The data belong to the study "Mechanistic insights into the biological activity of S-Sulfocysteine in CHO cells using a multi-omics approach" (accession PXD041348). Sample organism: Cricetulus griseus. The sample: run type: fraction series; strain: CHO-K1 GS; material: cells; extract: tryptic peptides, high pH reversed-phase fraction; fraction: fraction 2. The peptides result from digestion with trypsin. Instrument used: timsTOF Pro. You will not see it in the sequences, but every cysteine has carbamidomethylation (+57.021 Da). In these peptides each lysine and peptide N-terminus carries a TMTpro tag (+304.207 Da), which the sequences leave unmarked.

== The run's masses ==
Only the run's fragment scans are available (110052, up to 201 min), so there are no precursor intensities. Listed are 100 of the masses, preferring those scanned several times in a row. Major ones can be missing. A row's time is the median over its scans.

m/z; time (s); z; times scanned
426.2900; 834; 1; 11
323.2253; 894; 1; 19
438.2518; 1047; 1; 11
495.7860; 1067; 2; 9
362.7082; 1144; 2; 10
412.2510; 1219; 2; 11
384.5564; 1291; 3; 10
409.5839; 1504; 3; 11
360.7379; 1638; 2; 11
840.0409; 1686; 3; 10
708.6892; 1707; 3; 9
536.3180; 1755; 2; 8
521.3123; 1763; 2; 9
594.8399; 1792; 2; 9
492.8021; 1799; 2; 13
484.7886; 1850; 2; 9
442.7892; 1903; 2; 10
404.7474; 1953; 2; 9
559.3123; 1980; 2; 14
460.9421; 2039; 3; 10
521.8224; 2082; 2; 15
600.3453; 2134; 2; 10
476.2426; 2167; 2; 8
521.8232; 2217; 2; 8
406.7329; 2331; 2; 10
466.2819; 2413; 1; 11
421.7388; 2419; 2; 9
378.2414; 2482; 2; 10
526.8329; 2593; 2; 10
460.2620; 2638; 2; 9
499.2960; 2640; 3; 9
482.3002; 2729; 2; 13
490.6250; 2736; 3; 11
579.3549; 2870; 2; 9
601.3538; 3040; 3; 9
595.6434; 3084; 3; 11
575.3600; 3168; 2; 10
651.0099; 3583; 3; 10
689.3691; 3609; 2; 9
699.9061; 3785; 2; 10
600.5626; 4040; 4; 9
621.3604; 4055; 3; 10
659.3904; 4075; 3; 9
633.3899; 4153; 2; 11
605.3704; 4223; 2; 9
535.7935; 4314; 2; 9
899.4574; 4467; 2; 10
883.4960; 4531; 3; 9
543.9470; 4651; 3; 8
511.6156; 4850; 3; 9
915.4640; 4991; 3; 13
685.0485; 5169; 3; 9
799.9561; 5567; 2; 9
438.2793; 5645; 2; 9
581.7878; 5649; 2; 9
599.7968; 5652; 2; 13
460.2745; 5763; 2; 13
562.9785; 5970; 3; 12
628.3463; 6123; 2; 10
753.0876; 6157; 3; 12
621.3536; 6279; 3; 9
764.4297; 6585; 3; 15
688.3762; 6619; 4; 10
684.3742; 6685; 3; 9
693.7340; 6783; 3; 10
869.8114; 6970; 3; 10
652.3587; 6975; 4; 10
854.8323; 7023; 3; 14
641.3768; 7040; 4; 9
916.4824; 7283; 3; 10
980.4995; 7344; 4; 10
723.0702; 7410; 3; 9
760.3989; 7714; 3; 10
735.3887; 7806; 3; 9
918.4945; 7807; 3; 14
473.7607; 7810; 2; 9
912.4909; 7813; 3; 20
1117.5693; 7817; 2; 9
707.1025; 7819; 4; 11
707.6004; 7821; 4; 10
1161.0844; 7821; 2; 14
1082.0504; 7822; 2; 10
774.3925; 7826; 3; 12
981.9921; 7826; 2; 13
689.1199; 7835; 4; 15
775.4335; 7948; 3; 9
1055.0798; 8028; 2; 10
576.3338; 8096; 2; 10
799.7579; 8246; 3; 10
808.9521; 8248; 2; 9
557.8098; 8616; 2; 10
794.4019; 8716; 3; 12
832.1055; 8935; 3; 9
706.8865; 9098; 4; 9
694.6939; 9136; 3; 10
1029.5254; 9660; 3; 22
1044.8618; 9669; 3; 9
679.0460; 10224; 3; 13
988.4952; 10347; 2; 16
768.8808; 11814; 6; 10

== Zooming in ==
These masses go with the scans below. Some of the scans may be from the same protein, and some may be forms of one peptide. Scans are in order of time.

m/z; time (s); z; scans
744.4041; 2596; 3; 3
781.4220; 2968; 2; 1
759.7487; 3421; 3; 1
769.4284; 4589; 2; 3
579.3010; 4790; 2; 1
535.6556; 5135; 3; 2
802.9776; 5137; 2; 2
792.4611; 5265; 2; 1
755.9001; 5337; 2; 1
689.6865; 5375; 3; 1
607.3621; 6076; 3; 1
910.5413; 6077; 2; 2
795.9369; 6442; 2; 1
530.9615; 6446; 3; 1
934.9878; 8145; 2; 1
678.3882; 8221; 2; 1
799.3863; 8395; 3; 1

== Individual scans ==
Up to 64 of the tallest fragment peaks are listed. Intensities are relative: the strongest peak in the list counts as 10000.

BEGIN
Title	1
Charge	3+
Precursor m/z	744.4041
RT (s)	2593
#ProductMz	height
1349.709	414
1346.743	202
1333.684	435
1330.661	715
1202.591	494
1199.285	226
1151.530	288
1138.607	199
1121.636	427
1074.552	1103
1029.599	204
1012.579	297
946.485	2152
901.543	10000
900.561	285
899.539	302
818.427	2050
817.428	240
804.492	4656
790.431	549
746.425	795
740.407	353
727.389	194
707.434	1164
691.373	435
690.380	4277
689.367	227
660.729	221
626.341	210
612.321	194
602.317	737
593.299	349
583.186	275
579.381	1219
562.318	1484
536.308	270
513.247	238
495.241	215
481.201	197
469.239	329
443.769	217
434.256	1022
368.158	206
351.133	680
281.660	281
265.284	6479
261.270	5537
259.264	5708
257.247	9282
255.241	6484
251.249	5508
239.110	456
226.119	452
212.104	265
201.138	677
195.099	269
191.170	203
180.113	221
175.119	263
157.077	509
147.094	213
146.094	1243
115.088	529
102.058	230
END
Peak labels: y2+ = 579.381, y3+ = 707.434, y4+ = 804.492, y5+ = 901.543, y6+ = 1029.599, b1+ = 434.256, b2+ = 562.318, b3+ = 690.380, b4+ = 818.427, b5+ = 946.485, b6+ = 1074.552, b7+ = 1202.591, b8+ = 1330.661, y6-NH3+ = 1012.579, a4+ = 790.431
Putative peptide: EQQQQQQQPPQQK [confident, 99%]

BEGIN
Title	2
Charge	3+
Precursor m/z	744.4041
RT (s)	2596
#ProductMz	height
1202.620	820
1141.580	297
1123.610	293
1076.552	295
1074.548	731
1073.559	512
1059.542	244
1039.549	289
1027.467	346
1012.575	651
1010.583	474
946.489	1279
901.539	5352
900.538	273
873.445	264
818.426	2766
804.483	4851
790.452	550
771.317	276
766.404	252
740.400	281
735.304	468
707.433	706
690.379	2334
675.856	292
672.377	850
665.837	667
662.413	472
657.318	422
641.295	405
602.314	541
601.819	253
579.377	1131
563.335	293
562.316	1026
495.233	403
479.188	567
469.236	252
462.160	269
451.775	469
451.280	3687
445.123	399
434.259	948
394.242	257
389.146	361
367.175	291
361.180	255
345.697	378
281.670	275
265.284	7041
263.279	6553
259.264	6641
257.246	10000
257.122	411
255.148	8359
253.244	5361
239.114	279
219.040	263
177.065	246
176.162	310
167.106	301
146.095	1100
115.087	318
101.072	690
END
The same precursor as scan 1 and at about the same time. Recurring here: scan 1's b3+, b4+, b5+, b6+, y2+, y3+, y4+ and y5+.
Peak labels: y2+ = 579.377, y3+ = 707.433, y4+ = 804.483, y5+ = 901.539, y5++ = 451.280, b1+ = 434.259, b2+ = 562.316, b3+ = 690.379, b4+ = 818.426, b5+ = 946.489, b6+ = 1074.548, b7+ = 1202.620, y4-NH3++ = 394.242, y6-NH3+ = 1012.575, b3-H2O+ = 672.377, imm(Q) = 101.072
Putative peptide: EQQQQQQQPPQQK [confident, 99%]

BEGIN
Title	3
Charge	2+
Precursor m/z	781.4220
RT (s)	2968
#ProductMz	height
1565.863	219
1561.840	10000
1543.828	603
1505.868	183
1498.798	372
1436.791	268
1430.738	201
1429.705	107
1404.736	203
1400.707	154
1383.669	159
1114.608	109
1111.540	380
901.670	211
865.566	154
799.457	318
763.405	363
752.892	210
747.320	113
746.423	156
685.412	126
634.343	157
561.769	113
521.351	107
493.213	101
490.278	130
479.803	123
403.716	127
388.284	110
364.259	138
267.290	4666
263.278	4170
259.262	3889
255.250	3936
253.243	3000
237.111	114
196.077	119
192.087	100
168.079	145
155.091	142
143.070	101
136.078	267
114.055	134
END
Peak labels: -
Putative peptide: unidentified

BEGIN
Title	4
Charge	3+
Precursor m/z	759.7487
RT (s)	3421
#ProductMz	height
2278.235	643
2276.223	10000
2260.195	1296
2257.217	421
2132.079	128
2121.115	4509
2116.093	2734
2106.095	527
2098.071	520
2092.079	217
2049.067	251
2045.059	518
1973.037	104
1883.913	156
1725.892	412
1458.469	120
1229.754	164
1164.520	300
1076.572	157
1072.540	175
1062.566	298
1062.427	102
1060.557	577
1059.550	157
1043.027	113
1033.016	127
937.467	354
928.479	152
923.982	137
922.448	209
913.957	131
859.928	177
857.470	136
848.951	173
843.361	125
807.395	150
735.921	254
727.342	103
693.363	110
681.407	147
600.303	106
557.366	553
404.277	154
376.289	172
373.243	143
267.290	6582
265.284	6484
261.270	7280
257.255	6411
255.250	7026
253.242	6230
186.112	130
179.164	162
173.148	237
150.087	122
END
Peak labels: y3+ = 681.407, y4++ = 557.366, y7++ = 735.921, y9++ = 857.470, y10++ = 937.467, b1+ = 404.277, b3+ = 693.363, b4+ = 807.395, b7+ = 1164.520, b9+ = 1725.892, b10++ = 913.957, y9-NH3++ = 848.951, y10-H2O++ = 928.479, a1+ = 376.289
Putative peptide: VCENNQDKETK [fairly confident, 90%]

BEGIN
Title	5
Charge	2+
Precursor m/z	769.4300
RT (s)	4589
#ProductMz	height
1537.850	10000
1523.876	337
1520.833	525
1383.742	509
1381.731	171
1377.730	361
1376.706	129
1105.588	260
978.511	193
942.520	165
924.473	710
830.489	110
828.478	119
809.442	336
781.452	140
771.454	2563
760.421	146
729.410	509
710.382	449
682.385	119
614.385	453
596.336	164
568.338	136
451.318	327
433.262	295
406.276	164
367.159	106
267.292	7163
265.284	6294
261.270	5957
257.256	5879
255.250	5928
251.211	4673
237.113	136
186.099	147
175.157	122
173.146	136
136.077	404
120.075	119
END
Peak labels: y1+ = 451.318, y2+ = 614.385, y3+ = 729.410, y4+ = 828.478, y5+ = 942.520, y6+ = 1105.588, b2+ = 596.336, b3+ = 710.382, b4+ = 809.442, b5+ = 924.473, a2+ = 568.338, a3+ = 682.385, a4+ = 781.452, parent-H2O++ = 760.421, parent+ = 1537.850, imm(Y) = 136.077
Putative peptide: QYNVDYK [fairly confident, 90%]

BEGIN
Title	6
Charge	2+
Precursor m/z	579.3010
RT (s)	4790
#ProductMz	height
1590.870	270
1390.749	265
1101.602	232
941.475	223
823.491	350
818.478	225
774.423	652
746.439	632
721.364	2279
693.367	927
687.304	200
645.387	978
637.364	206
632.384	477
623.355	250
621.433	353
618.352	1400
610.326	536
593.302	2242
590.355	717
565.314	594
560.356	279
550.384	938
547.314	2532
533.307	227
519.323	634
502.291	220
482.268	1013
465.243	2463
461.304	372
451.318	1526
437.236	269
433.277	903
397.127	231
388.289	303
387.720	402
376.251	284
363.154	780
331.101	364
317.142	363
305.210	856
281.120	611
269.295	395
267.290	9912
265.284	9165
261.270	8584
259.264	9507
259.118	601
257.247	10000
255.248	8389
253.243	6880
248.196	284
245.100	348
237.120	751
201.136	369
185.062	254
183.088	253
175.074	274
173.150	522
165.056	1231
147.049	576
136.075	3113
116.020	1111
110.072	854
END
Peak labels: -
Putative peptide: not identified

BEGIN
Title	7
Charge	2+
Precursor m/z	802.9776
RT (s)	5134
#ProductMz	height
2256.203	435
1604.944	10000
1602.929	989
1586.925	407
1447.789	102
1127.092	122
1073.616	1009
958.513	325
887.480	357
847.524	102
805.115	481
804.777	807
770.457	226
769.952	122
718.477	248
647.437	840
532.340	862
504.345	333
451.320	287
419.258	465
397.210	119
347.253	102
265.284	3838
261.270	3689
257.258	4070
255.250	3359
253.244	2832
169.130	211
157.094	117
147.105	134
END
Peak labels: y1+ = 451.320, y3+ = 647.437, y4+ = 718.477, y5+ = 847.524, y7+ = 1073.616, b1+ = 419.258, b2+ = 532.340, b5+ = 887.480, b6+ = 958.513, a2+ = 504.345, parent+ = 1604.944
Putative peptide: NIPEEAPVK [fairly confident, 90%]

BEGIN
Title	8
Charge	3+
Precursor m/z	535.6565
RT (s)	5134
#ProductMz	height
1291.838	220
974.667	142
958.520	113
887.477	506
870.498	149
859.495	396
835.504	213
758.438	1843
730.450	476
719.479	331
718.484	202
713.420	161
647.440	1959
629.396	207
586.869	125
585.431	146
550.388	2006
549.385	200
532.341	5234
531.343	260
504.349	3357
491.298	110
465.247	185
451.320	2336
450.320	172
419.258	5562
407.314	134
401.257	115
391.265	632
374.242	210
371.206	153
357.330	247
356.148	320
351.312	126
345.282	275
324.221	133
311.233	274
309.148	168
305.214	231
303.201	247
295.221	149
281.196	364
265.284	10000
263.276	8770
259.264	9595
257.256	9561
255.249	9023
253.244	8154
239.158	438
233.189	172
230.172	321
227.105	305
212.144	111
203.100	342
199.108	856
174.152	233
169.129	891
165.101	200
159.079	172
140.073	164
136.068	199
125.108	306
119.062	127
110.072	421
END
Same neutral mass as scan 7, at another charge and at about the same time. The peaks in common include that scan's b1+, b2+, b5+, b6+, y1+, y3+ and y4+.
Peak labels: y1+ = 451.320, y2+ = 550.388, y3+ = 647.440, y3++ = 324.221, y4+ = 718.484, b1+ = 419.258, b2+ = 532.341, b3+ = 629.396, b4+ = 758.438, b5+ = 887.477, b6+ = 958.520, a1+ = 391.265, a2+ = 504.349, PEE internal = 356.148, tag ion = 305.214
Putative peptide: NIPEEAPVK [confident, 99%]

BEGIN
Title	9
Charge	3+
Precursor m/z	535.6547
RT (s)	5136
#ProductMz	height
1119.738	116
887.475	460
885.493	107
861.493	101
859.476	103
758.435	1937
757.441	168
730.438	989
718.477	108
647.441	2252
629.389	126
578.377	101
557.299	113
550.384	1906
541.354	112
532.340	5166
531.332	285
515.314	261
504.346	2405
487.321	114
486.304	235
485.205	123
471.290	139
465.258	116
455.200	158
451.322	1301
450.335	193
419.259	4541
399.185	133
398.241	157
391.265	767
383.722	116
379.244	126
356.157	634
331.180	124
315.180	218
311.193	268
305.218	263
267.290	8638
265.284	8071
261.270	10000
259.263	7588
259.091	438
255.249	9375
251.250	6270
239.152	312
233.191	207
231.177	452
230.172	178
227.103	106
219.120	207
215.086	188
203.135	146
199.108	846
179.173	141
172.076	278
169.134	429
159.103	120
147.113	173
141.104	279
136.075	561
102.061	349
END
Same neutral mass as scan 7, at another charge and at about the same time. The peaks in common include scan 7's b1+, b2+, b5+, y1+, y3+ and y4+.
Peak labels: y1+ = 451.322, y2+ = 550.384, y3+ = 647.441, y4+ = 718.477, b1+ = 419.259, b2+ = 532.340, b3+ = 629.389, b4+ = 758.435, b5+ = 887.475, b2-NH3+ = 515.314, a1+ = 391.265, a2+ = 504.346, a4+ = 730.438
Putative peptide: NIPEEAPVK [confident, 99%]

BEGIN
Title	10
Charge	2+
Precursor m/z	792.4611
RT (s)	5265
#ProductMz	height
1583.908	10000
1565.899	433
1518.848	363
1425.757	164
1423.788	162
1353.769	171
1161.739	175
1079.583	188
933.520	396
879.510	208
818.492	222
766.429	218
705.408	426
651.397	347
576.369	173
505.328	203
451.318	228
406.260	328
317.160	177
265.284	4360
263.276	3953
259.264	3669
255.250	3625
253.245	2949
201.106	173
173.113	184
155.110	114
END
Peak labels: y1+ = 451.318, y3+ = 651.397, y4+ = 766.429, y5+ = 879.510, y7+ = 1079.583, b1+ = 406.260, b2+ = 505.328, b3+ = 576.369, b4+ = 705.408, b5+ = 818.492, b6+ = 933.520, parent+ = 1583.908
Putative peptide: TVAELDAEK [fairly confident, 90%]

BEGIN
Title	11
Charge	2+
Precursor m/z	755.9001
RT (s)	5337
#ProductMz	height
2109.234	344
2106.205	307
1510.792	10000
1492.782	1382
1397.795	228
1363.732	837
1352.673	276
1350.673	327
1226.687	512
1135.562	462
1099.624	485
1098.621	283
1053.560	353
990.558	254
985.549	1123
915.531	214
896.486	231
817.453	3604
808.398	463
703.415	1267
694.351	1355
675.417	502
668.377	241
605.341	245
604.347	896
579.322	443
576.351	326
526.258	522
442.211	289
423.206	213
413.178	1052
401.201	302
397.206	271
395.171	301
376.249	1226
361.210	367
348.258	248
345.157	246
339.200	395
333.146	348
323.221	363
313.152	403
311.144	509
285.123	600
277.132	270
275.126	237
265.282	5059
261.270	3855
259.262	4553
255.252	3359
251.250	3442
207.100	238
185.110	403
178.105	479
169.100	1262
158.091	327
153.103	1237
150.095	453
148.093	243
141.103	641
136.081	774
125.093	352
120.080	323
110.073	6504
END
Peak labels: y2+ = 285.123, y4+ = 413.178, y5+ = 526.258, y7+ = 694.351, y8+ = 808.398, y11+ = 1135.562, b1+ = 376.249, b3+ = 604.347, b4+ = 703.415, b5+ = 817.453, b7+ = 985.549, b8+ = 1098.621, b10+ = 1226.687, b11+ = 1363.732, y4-H2O+ = 395.171, b6-H2O+ = 896.486, a1+ = 348.258, a3+ = 576.351, a4+ = 675.417, parent+ = 1510.792, PALG internal = 339.200, MVN internal = 345.157, PMVN internal = 442.211, imm(H) = 110.073
Putative peptide: APMVNPALGAHE [confident, 99%]

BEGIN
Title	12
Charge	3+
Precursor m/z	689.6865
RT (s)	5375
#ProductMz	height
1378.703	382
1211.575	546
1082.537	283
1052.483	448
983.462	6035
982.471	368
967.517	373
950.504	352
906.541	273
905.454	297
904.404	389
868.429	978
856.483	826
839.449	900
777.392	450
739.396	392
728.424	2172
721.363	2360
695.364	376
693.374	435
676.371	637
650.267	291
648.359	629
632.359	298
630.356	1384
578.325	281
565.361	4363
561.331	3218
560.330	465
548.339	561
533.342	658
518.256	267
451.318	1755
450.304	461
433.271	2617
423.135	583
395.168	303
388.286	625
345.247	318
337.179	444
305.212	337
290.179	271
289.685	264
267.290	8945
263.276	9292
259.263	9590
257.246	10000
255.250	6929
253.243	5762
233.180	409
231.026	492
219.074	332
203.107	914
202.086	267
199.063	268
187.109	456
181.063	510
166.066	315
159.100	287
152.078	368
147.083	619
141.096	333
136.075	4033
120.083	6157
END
Peak labels: y1+ = 451.318, y2+ = 565.361, y3+ = 728.424, y4+ = 856.483, b1+ = 433.271, b2+ = 561.331, b3+ = 721.363, b4+ = 868.429, b5+ = 983.462, b6+ = 1082.537, b7+ = 1211.575, y2-NH3+ = 548.339, y4-NH3+ = 839.449, y5-H2O+ = 967.517, a2+ = 533.342, a3+ = 693.374, CFD internal = 423.135, imm(F) = 120.083, imm(Y) = 136.075, tag ion = 305.212
Putative peptide: QQCFDVEQYNK [confident, 99%]

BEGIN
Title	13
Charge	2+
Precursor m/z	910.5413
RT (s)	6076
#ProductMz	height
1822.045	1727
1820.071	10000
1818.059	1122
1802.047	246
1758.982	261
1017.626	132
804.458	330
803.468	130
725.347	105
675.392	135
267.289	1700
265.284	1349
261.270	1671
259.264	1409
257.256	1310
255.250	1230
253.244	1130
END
Peak labels: y6+ = 1017.626, b3+ = 675.392, b4+ = 803.468, parent+ = 1820.071
Putative peptide: EQLQPLEQVK [tentative, 60%]

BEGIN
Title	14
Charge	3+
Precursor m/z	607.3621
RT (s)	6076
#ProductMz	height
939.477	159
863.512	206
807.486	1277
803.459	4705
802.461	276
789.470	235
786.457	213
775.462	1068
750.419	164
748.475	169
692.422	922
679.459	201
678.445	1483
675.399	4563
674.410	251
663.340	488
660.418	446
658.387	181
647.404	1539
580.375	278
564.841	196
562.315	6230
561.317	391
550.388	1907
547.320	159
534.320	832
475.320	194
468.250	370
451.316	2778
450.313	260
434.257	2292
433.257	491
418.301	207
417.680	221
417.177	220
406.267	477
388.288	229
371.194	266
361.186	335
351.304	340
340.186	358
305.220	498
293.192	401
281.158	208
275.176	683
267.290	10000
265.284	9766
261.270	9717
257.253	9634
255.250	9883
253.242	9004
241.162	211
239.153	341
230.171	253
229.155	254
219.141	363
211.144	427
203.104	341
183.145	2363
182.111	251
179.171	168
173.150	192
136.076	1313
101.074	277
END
Peak labels: y1+ = 451.316, y2+ = 550.388, y3+ = 678.445, y4+ = 807.486, b1+ = 434.257, b2+ = 562.315, b3+ = 675.399, b4+ = 803.459, a2+ = 534.320, a3+ = 647.404, a4+ = 775.462, PLE internal = 340.186, LEQ internal = 371.194
Putative peptide: EQLQPLEQVK [confident, 99%]

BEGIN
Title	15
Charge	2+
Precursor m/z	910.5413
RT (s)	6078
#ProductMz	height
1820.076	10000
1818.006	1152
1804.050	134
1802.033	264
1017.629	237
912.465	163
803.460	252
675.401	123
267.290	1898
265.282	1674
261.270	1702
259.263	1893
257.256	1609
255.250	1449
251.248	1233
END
Peak labels: y6+ = 1017.629, b3+ = 675.401, b4+ = 803.460, parent+ = 1820.076
Putative peptide: EQLQPLEQVK [tentative, 60%]

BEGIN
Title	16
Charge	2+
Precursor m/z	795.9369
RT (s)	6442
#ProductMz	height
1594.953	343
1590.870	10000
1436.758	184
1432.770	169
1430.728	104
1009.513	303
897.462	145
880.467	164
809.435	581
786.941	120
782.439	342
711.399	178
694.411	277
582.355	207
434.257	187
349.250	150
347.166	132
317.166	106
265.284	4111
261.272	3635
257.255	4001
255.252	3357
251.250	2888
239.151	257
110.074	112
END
Peak labels: y2+ = 582.355, y3+ = 711.399, y4+ = 782.439, y5+ = 897.462, b1+ = 434.257, b3+ = 694.411, b4+ = 809.435, b5+ = 880.467, b6+ = 1009.513, parent-H2O++ = 786.941, parent+ = 1590.870
Putative peptide: EFIDAEMK [fairly confident, 90%]

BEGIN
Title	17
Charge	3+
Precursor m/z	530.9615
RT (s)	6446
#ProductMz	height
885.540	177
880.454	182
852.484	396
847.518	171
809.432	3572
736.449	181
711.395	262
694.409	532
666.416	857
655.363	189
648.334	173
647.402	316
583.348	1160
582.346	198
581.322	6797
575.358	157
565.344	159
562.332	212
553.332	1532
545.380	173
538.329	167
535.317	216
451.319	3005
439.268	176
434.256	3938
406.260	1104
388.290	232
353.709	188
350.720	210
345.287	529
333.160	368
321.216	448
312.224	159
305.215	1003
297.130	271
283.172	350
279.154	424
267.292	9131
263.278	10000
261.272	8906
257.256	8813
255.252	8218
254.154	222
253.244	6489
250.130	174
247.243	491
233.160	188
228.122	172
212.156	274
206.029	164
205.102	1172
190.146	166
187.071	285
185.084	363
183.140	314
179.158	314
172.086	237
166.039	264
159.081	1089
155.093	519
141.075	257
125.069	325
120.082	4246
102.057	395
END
Same neutral mass as scan 16, at another charge and at about the same time. Recurring here: scan 16's b1+, b3+, b4+ and y3+.
Peak labels: y1+ = 451.319, y3+ = 711.395, b1+ = 434.256, b2+ = 581.322, b3+ = 694.409, b4+ = 809.432, y2-NH3++ = 283.172, a1+ = 406.260, a2+ = 553.332, a3+ = 666.416, imm(F) = 120.082, tag ion = 305.215
Putative peptide: EFIDAEMK [fairly confident, 95%]

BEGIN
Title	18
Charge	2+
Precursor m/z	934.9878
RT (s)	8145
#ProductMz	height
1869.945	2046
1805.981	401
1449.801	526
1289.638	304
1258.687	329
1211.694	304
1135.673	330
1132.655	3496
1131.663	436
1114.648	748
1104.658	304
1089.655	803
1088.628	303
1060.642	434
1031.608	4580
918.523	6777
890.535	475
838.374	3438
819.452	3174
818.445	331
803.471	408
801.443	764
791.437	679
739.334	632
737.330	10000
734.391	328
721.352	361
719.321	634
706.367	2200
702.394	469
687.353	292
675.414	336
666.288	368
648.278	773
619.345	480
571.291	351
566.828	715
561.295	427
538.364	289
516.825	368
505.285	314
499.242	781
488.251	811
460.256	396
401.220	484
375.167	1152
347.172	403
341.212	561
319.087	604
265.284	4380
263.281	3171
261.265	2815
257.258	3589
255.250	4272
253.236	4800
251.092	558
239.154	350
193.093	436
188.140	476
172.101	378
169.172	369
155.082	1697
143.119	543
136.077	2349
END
Peak labels: y7+ = 737.330, y8+ = 838.374, b2+ = 505.285, b3+ = 619.345, b4+ = 706.367, b5+ = 819.452, b6+ = 918.523, b7+ = 1031.608, b8+ = 1132.655, b11+ = 1449.801, b5-H2O+ = 801.443, b8-H2O+ = 1114.648, b9-H2O+ = 1211.694, a8+ = 1104.658, PG internal = 155.082, PGYG internal = 375.167, PGYGL internal = 488.251, PGYGLC internal = 648.278, imm(Y) = 136.077
Putative peptide: EANSIVITPGYGLCA [confident, 99%]

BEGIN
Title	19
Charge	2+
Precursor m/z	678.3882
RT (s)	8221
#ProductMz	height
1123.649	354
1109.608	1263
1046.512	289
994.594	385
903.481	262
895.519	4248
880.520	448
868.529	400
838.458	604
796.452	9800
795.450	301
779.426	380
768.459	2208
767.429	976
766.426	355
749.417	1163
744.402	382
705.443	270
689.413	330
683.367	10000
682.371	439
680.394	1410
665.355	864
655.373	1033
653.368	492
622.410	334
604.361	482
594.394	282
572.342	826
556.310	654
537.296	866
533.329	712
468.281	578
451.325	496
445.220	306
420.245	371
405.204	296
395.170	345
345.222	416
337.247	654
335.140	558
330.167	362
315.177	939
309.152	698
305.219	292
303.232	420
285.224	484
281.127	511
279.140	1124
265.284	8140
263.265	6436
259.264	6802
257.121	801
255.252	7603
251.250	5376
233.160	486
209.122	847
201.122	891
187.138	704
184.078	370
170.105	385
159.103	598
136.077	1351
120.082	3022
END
Peak labels: b1+ = 468.281, b3+ = 683.367, b4+ = 796.452, b5+ = 895.519, b6+ = 994.594, b7+ = 1123.649, b2-H2O+ = 537.296, b3-H2O+ = 665.355, b4-NH3+ = 779.426, a3+ = 655.373, a4+ = 768.459, VET internal = 330.167, imm(Y) = 136.077
Putative peptide: YSQLVVETI [fairly confident, 95%]

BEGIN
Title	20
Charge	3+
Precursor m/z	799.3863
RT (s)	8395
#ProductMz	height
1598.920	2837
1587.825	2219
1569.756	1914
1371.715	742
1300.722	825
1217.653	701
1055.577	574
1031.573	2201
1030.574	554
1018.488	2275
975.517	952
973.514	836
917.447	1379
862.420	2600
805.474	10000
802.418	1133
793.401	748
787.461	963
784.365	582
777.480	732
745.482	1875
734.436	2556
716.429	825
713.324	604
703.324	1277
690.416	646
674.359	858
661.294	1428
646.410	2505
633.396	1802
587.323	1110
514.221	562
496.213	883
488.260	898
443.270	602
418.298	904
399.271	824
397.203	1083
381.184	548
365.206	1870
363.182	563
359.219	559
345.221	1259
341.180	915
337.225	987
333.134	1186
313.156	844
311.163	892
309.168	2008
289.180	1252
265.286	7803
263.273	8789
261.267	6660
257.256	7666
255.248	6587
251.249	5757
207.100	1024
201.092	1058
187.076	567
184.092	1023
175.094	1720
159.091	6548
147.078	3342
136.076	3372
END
Peak labels: y1+ = 147.078, b1+ = 418.298, b3+ = 633.396, b4+ = 734.436, b5+ = 805.474, b7+ = 1031.573, b8+ = 1217.653, b4-H2O+ = 716.429, b5-H2O+ = 787.461, b10-H2O+ = 1371.715, a5+ = 777.480, parent-H2O+++ = 793.401, PEWTAQ internal = 713.324, imm(W) = 159.091
Putative peptide: ISQTAPEWTAQAMEAQMAQ [fairly confident, 90%]

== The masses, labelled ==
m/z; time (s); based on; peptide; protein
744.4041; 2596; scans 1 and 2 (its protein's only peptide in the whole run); EQQQQQQQPPQQK; Tfcp2 (rests on one peptide)
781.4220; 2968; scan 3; unknown; -
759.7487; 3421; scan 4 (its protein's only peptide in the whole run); VCENNQDKETK; Cytoskeleton-associated protein 2 (G3HHJ3) (rests on one peptide)
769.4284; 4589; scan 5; QYNVDYK; Cops4
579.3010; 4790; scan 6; unknown; -
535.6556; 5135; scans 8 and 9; NIPEEAPVK; NAD(P) transhydrogenase, mitochondrial (A0A8C2MVI4)
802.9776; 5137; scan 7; NIPEEAPVK; NAD(P) transhydrogenase, mitochondrial (A0A8C2MVI4)
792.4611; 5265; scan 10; TVAELDAEK; NAD(P) transhydrogenase, mitochondrial (A0A8C2MVI4)
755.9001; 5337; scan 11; APMVNPALGAHE; NAD(P) transhydrogenase, mitochondrial (A0A8C2MVI4)
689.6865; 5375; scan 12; QQCFDVEQYNK; Calcium uniporter protein (A0A8C2M3L4)
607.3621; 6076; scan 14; EQLQPLEQVK; Calcium uniporter protein (A0A8C2M3L4)
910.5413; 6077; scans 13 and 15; EQLQPLEQVK (uncertain); Calcium uniporter protein (A0A8C2M3L4), if the peptide is right
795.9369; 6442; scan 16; EFIDAEMK; NAD(P) transhydrogenase, mitochondrial (A0A8C2MVI4)
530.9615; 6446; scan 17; EFIDAEMK; NAD(P) transhydrogenase, mitochondrial (A0A8C2MVI4)
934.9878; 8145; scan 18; EANSIVITPGYGLCA; NAD(P) transhydrogenase, mitochondrial (A0A8C2MVI4)
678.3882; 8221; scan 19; YSQLVVETI; H1.10 linker histone (A0A8C2M9P6)
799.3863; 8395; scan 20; ISQTAPEWTAQAMEAQMAQ; Cops4

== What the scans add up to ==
- Scans 5 and 20: 2 peptides of COP9 signalosome complex subunit 4 (Cops4, G3IA32). These scans cover residues 138-144 and 388-406 of its 406 residues.
- Scans 7, 8, 9, 10, 11, 16, 17 and 18: 5 peptides of NAD(P) transhydrogenase, mitochondrial (LOC100766566, A0A8C2MVI4). These scans cover residues 130-141, 295-302, 443-451, 454-462 and 923-937 of its 1086 residues.
- Scans 12 and 14: 2 peptides of Calcium uniporter protein (A0A8C2M3L4). These scans cover residues 199-208 and 296-306 of its 337 residues. Scans 13 and 15 may belong here too.